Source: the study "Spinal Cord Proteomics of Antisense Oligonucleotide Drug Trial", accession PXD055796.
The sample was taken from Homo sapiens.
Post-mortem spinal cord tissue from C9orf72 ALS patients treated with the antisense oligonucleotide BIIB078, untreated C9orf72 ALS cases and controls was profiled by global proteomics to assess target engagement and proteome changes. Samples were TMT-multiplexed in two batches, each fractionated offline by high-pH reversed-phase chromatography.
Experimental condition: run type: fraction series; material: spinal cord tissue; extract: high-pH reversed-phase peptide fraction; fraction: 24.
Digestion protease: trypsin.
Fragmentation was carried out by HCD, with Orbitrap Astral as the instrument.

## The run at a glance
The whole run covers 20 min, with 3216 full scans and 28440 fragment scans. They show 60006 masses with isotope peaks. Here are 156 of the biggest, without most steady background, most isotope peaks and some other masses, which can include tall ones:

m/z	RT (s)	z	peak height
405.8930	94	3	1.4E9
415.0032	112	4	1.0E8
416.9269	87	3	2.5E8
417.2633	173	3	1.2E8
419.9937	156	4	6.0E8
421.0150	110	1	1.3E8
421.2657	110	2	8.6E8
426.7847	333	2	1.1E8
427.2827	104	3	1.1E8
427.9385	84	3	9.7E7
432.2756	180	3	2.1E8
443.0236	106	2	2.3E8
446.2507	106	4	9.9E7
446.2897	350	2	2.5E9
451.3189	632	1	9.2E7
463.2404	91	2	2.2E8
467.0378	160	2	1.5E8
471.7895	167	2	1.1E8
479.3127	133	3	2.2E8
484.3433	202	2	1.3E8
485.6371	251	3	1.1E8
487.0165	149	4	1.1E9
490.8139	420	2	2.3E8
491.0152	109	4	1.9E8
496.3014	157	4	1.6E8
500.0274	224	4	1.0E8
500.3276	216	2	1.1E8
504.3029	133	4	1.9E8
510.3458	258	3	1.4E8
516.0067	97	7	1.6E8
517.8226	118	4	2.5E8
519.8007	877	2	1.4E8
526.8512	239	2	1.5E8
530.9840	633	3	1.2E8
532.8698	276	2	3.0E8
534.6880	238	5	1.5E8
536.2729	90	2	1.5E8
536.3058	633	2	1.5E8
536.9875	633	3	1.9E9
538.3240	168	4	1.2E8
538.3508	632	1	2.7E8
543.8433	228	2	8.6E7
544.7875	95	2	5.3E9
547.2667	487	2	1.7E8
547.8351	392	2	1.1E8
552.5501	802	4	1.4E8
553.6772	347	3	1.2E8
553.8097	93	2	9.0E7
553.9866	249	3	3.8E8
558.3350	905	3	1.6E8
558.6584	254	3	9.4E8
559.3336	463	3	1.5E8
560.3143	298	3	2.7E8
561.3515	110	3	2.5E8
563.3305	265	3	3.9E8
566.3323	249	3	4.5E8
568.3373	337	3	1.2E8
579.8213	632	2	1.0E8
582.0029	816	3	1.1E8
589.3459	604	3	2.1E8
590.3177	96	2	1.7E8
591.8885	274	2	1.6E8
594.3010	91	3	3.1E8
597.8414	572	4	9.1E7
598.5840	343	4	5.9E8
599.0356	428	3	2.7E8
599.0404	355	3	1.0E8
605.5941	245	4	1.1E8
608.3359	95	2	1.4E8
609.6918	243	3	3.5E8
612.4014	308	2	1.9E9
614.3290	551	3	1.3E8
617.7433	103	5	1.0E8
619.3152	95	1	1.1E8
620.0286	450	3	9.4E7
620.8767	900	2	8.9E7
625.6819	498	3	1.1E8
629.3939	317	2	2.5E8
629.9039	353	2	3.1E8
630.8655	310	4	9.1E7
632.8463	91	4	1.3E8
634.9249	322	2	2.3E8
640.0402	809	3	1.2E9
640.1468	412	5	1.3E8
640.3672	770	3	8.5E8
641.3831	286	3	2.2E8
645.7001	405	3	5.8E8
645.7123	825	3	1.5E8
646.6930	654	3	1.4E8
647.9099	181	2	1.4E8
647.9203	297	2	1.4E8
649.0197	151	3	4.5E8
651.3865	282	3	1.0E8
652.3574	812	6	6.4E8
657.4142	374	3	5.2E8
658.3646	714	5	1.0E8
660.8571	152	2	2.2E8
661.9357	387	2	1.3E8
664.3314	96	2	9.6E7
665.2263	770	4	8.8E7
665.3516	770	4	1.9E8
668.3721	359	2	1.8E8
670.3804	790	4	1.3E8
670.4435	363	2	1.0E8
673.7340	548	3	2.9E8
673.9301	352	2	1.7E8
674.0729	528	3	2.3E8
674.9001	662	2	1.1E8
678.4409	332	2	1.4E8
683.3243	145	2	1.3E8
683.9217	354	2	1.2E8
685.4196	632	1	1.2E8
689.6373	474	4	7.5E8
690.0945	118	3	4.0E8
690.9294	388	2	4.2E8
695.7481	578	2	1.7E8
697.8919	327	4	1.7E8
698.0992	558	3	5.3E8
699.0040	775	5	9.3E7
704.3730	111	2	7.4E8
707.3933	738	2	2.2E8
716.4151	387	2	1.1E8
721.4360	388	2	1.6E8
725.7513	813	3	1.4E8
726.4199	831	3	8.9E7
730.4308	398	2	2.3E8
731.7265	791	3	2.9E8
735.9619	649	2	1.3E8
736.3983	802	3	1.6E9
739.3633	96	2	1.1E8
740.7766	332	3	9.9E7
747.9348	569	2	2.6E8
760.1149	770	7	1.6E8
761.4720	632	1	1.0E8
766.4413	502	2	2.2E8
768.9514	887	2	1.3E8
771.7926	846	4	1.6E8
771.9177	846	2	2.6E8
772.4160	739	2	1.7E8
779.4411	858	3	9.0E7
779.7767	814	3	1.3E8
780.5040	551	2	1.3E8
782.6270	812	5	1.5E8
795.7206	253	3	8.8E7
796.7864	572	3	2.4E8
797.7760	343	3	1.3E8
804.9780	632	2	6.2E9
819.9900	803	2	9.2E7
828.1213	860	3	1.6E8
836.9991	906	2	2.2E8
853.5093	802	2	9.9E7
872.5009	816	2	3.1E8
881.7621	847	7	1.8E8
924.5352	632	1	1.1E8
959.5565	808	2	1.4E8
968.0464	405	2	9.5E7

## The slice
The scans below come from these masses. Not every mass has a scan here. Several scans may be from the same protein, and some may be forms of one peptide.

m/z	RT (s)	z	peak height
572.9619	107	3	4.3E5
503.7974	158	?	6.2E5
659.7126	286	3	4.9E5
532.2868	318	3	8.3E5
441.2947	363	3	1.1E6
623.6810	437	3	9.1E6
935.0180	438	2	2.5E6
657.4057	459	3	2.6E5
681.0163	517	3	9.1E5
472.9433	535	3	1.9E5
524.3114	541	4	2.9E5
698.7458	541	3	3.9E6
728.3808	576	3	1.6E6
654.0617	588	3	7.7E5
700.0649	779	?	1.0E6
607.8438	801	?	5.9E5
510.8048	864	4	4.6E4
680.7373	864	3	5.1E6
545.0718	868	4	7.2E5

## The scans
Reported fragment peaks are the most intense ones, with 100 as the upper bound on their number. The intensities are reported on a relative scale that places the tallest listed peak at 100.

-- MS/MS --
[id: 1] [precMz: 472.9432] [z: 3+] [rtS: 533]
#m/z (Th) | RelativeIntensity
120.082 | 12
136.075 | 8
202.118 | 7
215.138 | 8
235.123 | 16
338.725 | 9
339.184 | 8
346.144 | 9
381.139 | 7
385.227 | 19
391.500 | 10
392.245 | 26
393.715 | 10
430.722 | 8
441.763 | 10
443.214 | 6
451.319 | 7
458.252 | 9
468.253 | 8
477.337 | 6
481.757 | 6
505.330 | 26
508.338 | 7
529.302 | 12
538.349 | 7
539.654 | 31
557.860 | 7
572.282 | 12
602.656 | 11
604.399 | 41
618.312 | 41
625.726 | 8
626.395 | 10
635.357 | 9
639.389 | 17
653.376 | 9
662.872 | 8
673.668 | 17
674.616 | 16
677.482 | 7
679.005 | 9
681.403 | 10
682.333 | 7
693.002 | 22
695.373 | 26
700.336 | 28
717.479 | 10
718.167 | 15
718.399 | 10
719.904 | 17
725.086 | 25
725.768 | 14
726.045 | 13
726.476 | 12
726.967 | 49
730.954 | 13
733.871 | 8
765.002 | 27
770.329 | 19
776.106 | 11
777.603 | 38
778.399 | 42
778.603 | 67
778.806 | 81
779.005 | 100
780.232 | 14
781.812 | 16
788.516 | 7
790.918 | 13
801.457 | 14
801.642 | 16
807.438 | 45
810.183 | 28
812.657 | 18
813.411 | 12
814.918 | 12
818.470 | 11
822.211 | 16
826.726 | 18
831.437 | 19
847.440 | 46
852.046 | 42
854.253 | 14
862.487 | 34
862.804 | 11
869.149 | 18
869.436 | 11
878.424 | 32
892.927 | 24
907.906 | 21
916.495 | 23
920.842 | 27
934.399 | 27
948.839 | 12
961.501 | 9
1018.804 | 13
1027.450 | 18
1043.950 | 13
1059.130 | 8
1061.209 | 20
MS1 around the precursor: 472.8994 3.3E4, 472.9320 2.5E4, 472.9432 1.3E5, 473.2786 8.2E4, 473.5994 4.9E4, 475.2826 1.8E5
Peak assignments:
b3 604.399
y5 700.336
b1 392.245
b2 505.330
y4 572.282
imm F 120.082
y6 813.411
b4 717.479
imm Y 136.075
y5-H2O 682.333
a2 477.337
First choice: (tmtpro)-SIVLQSFYR (high, 90%)

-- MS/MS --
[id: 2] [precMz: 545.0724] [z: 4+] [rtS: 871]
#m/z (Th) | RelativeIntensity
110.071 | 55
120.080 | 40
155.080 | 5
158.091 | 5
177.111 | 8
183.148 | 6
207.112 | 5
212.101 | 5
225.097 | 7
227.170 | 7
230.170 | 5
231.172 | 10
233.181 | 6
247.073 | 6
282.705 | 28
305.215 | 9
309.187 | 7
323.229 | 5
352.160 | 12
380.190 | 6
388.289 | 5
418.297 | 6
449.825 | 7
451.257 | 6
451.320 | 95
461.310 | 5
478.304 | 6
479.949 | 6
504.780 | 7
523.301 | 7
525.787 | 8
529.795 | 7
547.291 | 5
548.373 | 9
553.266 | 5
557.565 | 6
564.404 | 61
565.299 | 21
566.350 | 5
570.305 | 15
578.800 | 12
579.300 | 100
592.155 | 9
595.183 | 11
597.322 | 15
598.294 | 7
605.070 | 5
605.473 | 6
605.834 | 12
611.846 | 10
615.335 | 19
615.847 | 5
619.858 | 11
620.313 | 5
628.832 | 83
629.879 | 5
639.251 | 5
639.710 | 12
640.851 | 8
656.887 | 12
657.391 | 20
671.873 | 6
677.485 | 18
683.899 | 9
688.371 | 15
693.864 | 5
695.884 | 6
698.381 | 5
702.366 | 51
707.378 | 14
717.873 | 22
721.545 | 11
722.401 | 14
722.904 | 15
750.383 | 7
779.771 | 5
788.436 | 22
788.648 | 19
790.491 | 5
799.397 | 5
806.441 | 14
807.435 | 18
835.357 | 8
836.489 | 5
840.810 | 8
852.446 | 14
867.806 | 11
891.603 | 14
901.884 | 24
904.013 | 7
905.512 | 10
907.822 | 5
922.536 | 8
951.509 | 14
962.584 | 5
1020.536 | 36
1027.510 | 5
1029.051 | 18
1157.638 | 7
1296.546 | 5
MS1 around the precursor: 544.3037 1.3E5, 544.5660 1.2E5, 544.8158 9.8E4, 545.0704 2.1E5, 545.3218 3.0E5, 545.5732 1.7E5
Peak assignments:
b7++ 579.300
y1 451.320
b8++ 628.832
y2 564.404
imm H 110.071
b9++ 702.366
imm F 120.080
b6 1020.536
y2++ 282.705
b4-H2O 788.436
y3 677.485
b11++ 807.435
b7-H2O++ 570.305
b4 806.441
b3 707.378
internal VDH 352.160
b5 905.512
tag ion 305.215
b1 418.297
y5++ 461.310
First choice: (tmtpro)-LC(cam)EVVDHVFPLLK(tmtpro) (very high, 99%)

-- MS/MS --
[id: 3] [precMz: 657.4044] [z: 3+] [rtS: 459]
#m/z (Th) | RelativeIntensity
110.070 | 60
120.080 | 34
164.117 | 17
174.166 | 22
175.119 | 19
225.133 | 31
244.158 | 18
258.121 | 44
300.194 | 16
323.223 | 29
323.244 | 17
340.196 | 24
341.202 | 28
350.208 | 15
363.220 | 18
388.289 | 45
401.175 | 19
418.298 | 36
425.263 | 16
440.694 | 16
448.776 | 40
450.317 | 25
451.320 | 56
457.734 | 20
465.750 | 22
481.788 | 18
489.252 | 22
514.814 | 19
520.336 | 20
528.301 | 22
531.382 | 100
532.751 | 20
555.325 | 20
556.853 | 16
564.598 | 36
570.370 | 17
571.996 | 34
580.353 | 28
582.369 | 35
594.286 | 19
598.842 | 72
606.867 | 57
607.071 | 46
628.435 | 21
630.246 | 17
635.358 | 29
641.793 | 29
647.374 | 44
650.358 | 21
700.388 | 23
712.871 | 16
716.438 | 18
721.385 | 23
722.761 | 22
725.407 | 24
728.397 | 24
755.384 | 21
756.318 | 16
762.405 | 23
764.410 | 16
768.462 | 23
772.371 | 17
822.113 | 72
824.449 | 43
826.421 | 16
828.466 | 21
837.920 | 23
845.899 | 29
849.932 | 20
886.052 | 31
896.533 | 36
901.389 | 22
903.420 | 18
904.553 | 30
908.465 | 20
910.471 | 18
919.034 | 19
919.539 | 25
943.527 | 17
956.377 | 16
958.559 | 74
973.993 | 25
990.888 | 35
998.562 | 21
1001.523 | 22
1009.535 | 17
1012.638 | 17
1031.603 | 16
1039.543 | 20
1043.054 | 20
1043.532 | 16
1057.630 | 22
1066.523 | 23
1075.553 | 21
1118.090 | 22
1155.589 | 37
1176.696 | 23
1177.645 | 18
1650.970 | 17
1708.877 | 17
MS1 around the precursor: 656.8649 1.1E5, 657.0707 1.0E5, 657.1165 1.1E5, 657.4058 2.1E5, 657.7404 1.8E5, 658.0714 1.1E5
Peak assignments:
b2 531.382
y5 958.559
imm H 110.070
y1 451.320
b5-NH3++ 448.776
b1 418.298
y6 1057.630
b3 628.435
y3 716.438
y2-H2O 570.370
b6 1012.638
y3-NH3++ 350.208
First choice: (tmtpro)-LLPQ(deam)RVLEQHK(tmtpro) (high, 90%)

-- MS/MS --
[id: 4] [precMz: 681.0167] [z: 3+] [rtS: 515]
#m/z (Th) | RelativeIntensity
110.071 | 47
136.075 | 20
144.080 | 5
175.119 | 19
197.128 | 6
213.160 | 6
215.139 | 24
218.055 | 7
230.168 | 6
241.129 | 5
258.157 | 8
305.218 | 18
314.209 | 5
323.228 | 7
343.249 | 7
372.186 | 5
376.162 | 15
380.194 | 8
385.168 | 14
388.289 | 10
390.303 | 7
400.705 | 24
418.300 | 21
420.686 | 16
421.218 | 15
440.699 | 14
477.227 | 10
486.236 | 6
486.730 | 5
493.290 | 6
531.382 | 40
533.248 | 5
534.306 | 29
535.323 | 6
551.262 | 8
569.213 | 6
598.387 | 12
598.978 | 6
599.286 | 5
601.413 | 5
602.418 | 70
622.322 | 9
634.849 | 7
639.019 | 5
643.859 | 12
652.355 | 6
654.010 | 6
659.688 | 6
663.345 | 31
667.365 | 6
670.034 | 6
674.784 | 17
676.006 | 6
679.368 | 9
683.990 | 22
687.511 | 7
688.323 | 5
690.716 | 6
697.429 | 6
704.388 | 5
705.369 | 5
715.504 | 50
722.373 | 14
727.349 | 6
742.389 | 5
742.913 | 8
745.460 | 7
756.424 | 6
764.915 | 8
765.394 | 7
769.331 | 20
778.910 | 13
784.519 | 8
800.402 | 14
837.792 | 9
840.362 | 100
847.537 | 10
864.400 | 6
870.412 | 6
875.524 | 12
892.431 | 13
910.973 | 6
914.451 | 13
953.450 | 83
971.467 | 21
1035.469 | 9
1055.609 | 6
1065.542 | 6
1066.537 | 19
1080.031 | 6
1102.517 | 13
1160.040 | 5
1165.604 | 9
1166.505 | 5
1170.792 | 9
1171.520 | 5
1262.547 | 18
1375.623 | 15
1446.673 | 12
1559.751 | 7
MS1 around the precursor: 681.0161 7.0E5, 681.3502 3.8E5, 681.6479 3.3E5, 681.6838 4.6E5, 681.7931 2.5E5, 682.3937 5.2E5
Peak assignments:
b3 602.418
b4 715.504
imm H 110.071
b2 531.382
y5-CH4SO 663.345
y4-CH4SO 534.306
y8-CH4SO 971.467
b1 418.300
imm Y 136.075
y1 175.119
y10-CH4SO 1262.547
y3-CH4SO 421.218
y11-CH4SO 1375.623
b10++ 722.373
y6-CH4SO 800.402
b11++ 778.910
y7-CH4SO 914.451
b5 875.524
a5 847.537
y8 1035.469
internal HEL 380.194
y2-CH4SO 258.157
a1 390.303
y13-CH4SO 1559.751
a4 687.511
y5 727.349
precursor-CH4SO+++ 659.688
y6 864.400
y9 1166.505
First choice: (tmtpro)-ILALC(cam)MGNHELYM(ox)R (very high, 99%)

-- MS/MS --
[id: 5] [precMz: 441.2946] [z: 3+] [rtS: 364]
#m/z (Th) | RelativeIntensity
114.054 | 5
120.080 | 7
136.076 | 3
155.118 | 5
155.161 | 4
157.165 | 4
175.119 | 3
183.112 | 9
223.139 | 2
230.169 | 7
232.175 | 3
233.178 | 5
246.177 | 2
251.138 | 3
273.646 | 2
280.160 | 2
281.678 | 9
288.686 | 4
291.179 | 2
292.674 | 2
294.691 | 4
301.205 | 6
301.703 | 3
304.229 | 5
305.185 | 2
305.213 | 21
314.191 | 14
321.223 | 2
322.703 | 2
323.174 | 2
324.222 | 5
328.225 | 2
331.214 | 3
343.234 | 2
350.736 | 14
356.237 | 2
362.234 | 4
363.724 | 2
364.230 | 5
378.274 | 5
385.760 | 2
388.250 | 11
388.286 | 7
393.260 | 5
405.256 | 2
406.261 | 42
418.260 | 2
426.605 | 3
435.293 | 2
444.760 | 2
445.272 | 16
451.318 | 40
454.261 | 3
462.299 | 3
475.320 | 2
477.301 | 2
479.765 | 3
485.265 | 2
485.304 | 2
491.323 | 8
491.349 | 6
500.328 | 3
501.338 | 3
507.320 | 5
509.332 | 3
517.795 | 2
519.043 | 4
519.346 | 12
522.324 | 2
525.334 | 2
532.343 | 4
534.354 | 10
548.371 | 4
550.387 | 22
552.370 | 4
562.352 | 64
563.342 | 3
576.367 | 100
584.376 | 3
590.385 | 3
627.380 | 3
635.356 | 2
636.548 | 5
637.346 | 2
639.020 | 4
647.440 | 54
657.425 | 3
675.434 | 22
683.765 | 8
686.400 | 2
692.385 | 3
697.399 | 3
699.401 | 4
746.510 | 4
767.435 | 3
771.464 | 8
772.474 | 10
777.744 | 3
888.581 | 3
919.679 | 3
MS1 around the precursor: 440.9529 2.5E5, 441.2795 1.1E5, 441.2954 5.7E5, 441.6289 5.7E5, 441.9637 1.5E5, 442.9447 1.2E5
Peak assignments:
b3 576.367
y3 647.440
b1 406.261
y1 451.318
b4 675.434
y2 550.387
tag ion 305.213
y3++ 324.222
a3 548.371
y4 746.510
b4-H2O 657.425
precursor-H2O+++ 435.293
First choice: (tmtpro)-TVAVPVK(tmtpro) (high, 90%)

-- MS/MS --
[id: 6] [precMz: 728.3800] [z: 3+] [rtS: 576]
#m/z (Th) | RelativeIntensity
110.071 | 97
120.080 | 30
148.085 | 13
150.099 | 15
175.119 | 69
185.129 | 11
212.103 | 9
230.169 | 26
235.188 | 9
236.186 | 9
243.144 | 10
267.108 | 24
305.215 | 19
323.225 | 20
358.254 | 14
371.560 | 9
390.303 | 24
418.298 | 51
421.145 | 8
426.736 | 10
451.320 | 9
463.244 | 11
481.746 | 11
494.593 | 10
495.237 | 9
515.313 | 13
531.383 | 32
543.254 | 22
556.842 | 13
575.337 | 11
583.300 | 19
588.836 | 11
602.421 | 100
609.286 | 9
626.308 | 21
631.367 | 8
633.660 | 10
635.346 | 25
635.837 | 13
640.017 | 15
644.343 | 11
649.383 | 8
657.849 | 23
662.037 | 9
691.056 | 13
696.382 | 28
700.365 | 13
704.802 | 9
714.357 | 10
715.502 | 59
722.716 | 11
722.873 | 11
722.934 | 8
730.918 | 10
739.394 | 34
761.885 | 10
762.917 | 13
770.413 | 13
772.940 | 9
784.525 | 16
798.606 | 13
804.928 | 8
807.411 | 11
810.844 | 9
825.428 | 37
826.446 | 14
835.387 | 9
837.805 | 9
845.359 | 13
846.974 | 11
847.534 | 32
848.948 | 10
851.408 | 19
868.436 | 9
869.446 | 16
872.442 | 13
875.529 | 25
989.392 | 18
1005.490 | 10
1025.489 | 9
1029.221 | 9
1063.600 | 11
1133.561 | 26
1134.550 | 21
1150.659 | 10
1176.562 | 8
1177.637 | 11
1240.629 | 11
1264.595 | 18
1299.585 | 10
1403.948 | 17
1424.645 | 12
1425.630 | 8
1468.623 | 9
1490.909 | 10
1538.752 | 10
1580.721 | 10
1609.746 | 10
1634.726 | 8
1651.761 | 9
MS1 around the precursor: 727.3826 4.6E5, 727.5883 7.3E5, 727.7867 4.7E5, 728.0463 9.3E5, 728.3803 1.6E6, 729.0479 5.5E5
Peak assignments:
b3 602.421
imm H 110.071
y1 175.119
b4 715.502
b1 418.298
b2 531.383
b5 875.529
a1 390.303
internal HELY 543.254
tag ion 305.215
b11-H2O++ 770.413
b7 1063.600
b10++ 722.873
y12 1580.721
b10-NH3++ 714.357
y13 1651.761
y9 1176.562
y13-NH3 1634.726
First choice: (tmtpro)-ILALC(cam)MGN(deam)HELYMRR selected as M+1 (high, 90%)

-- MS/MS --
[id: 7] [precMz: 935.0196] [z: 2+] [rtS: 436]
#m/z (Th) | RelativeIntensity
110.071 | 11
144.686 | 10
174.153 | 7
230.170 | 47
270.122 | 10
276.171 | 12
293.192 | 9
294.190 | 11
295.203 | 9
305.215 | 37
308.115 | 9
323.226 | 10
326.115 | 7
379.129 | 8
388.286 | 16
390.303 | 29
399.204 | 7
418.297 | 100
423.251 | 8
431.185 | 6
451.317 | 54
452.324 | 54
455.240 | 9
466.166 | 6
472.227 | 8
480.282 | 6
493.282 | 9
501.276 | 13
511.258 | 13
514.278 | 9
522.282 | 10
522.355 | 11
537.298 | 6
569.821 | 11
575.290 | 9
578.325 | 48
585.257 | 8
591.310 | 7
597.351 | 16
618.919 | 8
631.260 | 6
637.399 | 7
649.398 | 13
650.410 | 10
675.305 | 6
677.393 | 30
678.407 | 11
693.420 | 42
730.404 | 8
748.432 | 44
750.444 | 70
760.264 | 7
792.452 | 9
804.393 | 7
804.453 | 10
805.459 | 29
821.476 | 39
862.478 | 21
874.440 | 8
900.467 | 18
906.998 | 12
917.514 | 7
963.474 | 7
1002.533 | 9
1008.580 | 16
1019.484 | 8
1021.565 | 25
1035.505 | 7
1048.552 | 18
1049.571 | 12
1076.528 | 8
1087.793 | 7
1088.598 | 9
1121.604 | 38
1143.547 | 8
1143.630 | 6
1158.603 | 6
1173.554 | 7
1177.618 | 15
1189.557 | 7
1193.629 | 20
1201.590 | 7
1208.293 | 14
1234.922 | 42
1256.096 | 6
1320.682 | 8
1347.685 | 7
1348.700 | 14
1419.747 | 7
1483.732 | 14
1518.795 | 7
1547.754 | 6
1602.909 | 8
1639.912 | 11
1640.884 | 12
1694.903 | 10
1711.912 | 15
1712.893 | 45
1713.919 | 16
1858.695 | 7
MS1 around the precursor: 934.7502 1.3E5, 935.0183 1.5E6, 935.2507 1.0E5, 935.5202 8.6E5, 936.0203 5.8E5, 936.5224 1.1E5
Peak assignments:
b1 418.297
y5 750.444
y1 451.317
b2 578.325
b4 748.432
y4 693.420
y6 821.476
y9 1121.604
tag ion 305.215
b3 677.393
b5 805.459
a1 390.303
b6 862.478
b7 1048.552
a3 649.398
y2 522.355
y6-NH3 804.453
b11 1347.685
b9-H2O 1158.603
First choice: (tmtpro)-LC(cam)VAGGWAGGNAK(tmtpro) (very high, 99%)

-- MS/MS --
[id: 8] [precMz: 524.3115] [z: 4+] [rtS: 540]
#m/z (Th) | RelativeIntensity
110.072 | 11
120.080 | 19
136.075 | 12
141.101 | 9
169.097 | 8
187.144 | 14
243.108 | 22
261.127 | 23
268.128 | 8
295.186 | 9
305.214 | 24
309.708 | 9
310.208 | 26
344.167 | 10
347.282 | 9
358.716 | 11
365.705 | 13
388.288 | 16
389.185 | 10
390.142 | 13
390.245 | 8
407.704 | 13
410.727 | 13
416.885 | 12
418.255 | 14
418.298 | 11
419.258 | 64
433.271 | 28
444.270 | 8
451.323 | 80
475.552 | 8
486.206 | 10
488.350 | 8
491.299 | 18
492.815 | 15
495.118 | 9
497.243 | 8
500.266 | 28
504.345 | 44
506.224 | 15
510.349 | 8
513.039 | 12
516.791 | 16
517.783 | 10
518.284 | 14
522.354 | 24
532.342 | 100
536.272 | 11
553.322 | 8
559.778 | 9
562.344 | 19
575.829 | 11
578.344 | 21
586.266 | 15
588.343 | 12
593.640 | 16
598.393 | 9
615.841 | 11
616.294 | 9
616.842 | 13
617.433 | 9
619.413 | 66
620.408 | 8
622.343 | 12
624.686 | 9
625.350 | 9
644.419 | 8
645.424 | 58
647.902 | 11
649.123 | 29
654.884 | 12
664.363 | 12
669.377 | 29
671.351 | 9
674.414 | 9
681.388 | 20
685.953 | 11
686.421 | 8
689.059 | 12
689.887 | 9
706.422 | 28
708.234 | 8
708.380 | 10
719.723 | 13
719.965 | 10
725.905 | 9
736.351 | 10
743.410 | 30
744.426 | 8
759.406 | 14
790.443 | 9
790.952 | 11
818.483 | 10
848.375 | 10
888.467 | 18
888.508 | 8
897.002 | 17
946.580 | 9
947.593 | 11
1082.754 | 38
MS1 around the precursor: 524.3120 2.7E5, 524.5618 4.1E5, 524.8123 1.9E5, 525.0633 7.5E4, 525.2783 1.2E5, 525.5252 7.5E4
Peak assignments:
b2 532.342
y1 451.323
y3 619.413
b1 419.258
b3 645.424
a2 504.345
y3++ 310.208
tag ion 305.214
y2 522.354
internal NQM(ox) 390.142
y4-NH3++ 358.716
y6 947.593
internal QM(ox)L 389.185
a3 617.433
First choice: (tmtpro)-NLINQM(ox)LTINPAK(tmtpro) (very high, 99%)

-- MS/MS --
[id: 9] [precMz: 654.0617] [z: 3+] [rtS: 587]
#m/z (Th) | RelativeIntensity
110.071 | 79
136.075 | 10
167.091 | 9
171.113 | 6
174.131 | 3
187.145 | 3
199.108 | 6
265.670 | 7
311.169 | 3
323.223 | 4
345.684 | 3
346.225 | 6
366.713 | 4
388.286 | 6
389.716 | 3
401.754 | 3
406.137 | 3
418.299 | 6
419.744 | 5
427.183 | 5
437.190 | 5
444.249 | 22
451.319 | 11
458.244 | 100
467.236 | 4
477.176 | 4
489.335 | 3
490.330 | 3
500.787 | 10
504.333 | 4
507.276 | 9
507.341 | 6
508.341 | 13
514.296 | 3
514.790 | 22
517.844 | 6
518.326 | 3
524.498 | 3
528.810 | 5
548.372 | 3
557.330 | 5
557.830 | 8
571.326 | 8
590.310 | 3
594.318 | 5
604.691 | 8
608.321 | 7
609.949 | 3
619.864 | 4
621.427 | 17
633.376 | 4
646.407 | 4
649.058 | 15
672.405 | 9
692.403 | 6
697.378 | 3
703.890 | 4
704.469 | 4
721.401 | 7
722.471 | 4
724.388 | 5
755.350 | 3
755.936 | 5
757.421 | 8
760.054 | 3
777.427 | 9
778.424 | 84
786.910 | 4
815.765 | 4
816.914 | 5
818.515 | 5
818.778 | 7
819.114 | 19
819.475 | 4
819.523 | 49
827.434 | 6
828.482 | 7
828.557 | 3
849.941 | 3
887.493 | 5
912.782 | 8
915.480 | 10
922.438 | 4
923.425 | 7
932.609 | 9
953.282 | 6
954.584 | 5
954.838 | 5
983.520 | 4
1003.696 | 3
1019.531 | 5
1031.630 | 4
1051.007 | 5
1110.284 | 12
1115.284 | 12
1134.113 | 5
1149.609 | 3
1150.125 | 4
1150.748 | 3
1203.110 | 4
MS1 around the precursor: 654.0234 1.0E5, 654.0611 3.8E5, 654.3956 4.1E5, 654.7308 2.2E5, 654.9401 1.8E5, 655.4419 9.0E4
Peak assignments:
b6++ 458.244
b5 778.424
imm H 110.071
y5 819.523
b7++ 514.790
y3 621.427
y2 508.341
y1 451.319
b6 915.480
y6 932.609
b2 507.276
b8++ 571.326
b4 721.401
b3 608.321
internal LG 171.113
internal PT 199.108
a6 887.493
b9++ 619.864
y4 722.471
y4-H2O 704.469
b3-H2O 590.310
y5-NH3++ 401.754
y2-H2O 490.330
First choice: (tmtpro)-SDTLGHILPTLGK(tmtpro) (very high, 99%)

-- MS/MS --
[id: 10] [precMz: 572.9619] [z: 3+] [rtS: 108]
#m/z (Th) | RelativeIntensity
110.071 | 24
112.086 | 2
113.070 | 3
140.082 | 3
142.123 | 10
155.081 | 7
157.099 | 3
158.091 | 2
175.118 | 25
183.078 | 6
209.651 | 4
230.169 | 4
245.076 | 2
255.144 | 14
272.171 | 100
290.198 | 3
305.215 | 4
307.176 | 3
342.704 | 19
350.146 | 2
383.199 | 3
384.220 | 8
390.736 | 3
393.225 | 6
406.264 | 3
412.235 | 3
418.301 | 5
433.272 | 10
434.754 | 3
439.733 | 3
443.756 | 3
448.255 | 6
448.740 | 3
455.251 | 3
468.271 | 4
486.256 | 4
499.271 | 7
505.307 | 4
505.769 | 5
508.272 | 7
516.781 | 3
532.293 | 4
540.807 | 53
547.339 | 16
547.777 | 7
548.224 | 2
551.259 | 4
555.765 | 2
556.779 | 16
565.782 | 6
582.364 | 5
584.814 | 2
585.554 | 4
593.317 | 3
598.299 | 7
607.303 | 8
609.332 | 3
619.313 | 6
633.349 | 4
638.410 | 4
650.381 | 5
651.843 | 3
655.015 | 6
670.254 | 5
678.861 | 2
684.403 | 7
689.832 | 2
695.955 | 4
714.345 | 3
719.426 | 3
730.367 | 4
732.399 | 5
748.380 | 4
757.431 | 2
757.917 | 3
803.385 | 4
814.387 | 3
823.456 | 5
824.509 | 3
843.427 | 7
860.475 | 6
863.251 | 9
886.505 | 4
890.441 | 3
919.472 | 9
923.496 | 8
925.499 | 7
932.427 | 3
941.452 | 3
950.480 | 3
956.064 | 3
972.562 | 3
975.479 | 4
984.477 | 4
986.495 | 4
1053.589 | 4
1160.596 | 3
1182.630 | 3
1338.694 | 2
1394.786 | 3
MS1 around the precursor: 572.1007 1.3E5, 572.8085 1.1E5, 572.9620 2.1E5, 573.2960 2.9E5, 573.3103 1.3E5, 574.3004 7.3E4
Peak assignments:
y2 272.171
y1 175.118
imm H 110.071
b3++ 342.704
b7-H2O++ 556.779
b2 547.339
y2-NH3 255.144
b8-H2O++ 607.303
b4-H2O++ 384.220
b6++ 508.272
b3 684.403
b6-H2O++ 499.271
b4++ 393.225
b7++ 565.782
b1 418.301
y7 803.385
tag ion 305.215
b10-H2O++ 714.345
b5-H2O++ 448.740
y8 932.427
y1-NH3 158.091
imm R-NH3 112.086
First choice: (tmtpro)-IEHTETDTVDPR (very high, 99%)

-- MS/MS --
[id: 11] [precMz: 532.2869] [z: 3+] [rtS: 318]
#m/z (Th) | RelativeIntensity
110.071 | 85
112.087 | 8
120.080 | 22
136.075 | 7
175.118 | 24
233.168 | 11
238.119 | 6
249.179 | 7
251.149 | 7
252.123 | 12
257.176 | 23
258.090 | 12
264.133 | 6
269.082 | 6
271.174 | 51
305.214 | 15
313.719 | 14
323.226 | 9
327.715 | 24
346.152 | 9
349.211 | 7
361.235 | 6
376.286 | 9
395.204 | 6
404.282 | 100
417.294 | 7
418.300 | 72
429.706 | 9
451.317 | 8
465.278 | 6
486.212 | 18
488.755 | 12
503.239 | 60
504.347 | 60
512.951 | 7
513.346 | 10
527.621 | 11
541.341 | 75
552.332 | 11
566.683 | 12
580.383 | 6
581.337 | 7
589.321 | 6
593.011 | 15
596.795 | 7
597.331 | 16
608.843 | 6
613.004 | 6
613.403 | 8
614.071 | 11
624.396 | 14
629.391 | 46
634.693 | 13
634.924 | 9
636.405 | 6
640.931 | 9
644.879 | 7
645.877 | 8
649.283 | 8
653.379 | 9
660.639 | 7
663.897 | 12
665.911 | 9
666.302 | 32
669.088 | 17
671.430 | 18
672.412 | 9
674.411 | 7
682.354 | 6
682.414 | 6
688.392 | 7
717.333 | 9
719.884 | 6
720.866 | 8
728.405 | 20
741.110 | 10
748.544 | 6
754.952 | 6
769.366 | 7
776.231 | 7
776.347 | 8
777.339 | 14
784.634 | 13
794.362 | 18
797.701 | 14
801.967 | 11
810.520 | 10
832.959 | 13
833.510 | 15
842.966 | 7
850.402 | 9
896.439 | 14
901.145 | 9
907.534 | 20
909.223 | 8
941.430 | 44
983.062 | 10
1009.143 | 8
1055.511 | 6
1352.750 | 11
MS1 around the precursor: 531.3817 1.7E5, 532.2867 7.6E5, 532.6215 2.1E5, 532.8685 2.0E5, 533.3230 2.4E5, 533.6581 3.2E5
Peak assignments:
b1 404.282
imm H 110.071
b2 541.341
y4 503.239
b2++ 271.174
y7 941.430
y5 666.302
b3++ 327.715
y1 175.118
imm F 120.080
y4-NH3 486.212
y6 794.362
tag ion 305.214
y6-NH3 777.339
internal PC(cam) 258.090
y4++ 252.123
a2 513.346
a1 376.286
imm R-NH3 112.087
internal HL 251.149
imm Y 136.075
b5++ 465.278
First choice: (tmtpro)-VHLFQYPC(cam)AR (very high, 99%)

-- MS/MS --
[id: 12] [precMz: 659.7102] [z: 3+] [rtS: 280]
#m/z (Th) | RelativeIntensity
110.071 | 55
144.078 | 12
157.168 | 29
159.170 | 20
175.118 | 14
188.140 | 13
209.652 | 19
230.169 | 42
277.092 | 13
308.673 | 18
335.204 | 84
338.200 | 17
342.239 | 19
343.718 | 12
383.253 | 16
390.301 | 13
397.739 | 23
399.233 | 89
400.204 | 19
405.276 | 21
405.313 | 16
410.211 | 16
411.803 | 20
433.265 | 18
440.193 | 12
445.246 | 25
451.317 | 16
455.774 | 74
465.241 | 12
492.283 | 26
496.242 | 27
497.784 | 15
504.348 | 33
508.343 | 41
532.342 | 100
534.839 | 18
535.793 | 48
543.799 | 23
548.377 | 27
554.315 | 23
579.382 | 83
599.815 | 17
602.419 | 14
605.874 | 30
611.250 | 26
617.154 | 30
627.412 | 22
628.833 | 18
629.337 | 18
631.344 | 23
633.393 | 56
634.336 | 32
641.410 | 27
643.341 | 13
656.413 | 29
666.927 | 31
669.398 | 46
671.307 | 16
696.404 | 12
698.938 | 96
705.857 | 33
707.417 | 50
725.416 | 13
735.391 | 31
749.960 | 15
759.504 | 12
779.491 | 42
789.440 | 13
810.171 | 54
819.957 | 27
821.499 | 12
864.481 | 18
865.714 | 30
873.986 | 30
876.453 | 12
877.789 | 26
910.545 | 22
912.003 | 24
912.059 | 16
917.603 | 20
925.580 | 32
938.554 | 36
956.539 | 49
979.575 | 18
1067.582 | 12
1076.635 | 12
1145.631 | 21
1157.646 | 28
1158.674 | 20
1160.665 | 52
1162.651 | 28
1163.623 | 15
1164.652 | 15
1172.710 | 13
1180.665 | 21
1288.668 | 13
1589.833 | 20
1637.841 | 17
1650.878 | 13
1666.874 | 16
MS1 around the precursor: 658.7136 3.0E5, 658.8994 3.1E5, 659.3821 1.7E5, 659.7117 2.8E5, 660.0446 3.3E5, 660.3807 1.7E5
Peak assignments:
b3 532.342
b5++ 399.233
b4++ 335.204
y3 579.382
b6++ 455.774
imm H 110.071
b7++ 535.793
b4 669.398
y5 779.491
y2 508.343
a3 504.348
b9-H2O++ 634.336
b11++ 735.391
y8-H2O 1162.651
b6 910.545
y8 1180.665
a2 405.276
b2 433.265
b8++ 599.815
y1 451.317
y8-NH3 1163.623
b9++ 643.341
y7 1067.582
First choice: (tmtpro)-GAVHQLC(cam)QSLAGK(tmtpro) (very high, 99%)

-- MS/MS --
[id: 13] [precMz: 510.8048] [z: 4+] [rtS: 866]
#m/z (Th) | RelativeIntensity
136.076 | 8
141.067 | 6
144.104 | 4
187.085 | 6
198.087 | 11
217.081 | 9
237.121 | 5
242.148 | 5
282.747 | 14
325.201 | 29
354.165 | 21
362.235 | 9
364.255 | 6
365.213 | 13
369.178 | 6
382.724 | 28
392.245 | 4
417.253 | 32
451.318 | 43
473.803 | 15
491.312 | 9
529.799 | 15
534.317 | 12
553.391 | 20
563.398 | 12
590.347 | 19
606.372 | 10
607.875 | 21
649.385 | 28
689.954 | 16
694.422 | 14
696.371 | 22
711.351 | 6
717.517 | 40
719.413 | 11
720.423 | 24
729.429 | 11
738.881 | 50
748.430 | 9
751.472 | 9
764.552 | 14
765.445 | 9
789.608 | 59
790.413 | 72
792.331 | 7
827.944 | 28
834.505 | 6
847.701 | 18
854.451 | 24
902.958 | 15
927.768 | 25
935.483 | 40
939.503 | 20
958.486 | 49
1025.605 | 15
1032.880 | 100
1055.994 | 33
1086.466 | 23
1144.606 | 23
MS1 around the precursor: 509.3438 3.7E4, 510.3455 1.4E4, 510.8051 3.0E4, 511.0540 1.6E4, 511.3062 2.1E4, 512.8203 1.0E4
Peak assignments:
y1 451.318
b4 649.385
b5 720.423
y3 694.422
a1 364.255
b1 392.245
First choice: (tmtpro)-STVGALLASELGWK(tmtpro) (high, 90%)

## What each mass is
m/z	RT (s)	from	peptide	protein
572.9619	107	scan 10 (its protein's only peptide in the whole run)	(tmtpro)-IEHTETDTVDPR	TMEM63B (rests on one peptide)
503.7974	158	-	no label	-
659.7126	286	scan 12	(tmtpro)-GAVHQLC(cam)QSLAGK(tmtpro)	QDPR
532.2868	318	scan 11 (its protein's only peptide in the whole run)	(tmtpro)-VHLFQYPC(cam)AR	EML3 (rests on one peptide)
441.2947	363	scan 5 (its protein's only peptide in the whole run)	(tmtpro)-TVAVPVK(tmtpro)	TMEM132D (rests on one peptide)
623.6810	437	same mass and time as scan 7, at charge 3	(tmtpro)-LC(cam)VAGGWAGGNAK(tmtpro)	QDPR
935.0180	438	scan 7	(tmtpro)-LC(cam)VAGGWAGGNAK(tmtpro)	QDPR
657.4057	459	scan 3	(tmtpro)-LLPQ(deam)RVLEQHK(tmtpro)	MSN (or a close relative)
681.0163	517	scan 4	(tmtpro)-ILALC(cam)MGNHELYM(ox)R	MSN (or a close relative)
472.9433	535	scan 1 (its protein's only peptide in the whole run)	(tmtpro)-SIVLQSFYR	PPM1L (rests on one peptide)
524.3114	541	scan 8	(tmtpro)-NLINQM(ox)LTINPAK(tmtpro)	CAMK2G (or a close relative)
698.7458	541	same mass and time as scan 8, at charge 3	(tmtpro)-NLINQM(ox)LTINPAK(tmtpro)	CAMK2G (or a close relative)
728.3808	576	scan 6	(tmtpro)-ILALC(cam)MGN(deam)HELYMRR selected as M+1	MSN (or a close relative)
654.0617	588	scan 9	(tmtpro)-SDTLGHILPTLGK(tmtpro)	LPIN1
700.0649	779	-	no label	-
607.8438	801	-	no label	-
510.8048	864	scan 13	(tmtpro)-STVGALLASELGWK(tmtpro)	IDNK
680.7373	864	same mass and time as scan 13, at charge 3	(tmtpro)-STVGALLASELGWK(tmtpro)	IDNK
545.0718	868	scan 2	(tmtpro)-LC(cam)EVVDHVFPLLK(tmtpro)	LPIN1

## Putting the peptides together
- Scans 2 and 9: 2 peptides of Phosphatidate phosphatase LPIN1 (LPIN1, Q14693). These scans cover residues 686-698 and 842-854 of its 890 residues.
- Scans 3, 4 and 6: 3 peptides of Moesin (MSN, P26038). These scans cover residues 152-162 and 280-294 of its 577 residues. Each could also come from a close relative.
- Scans 7 and 12: 2 peptides of Dihydropteridine reductase (QDPR, P09417). These scans cover residues 84-96 and 155-167 of its 244 residues.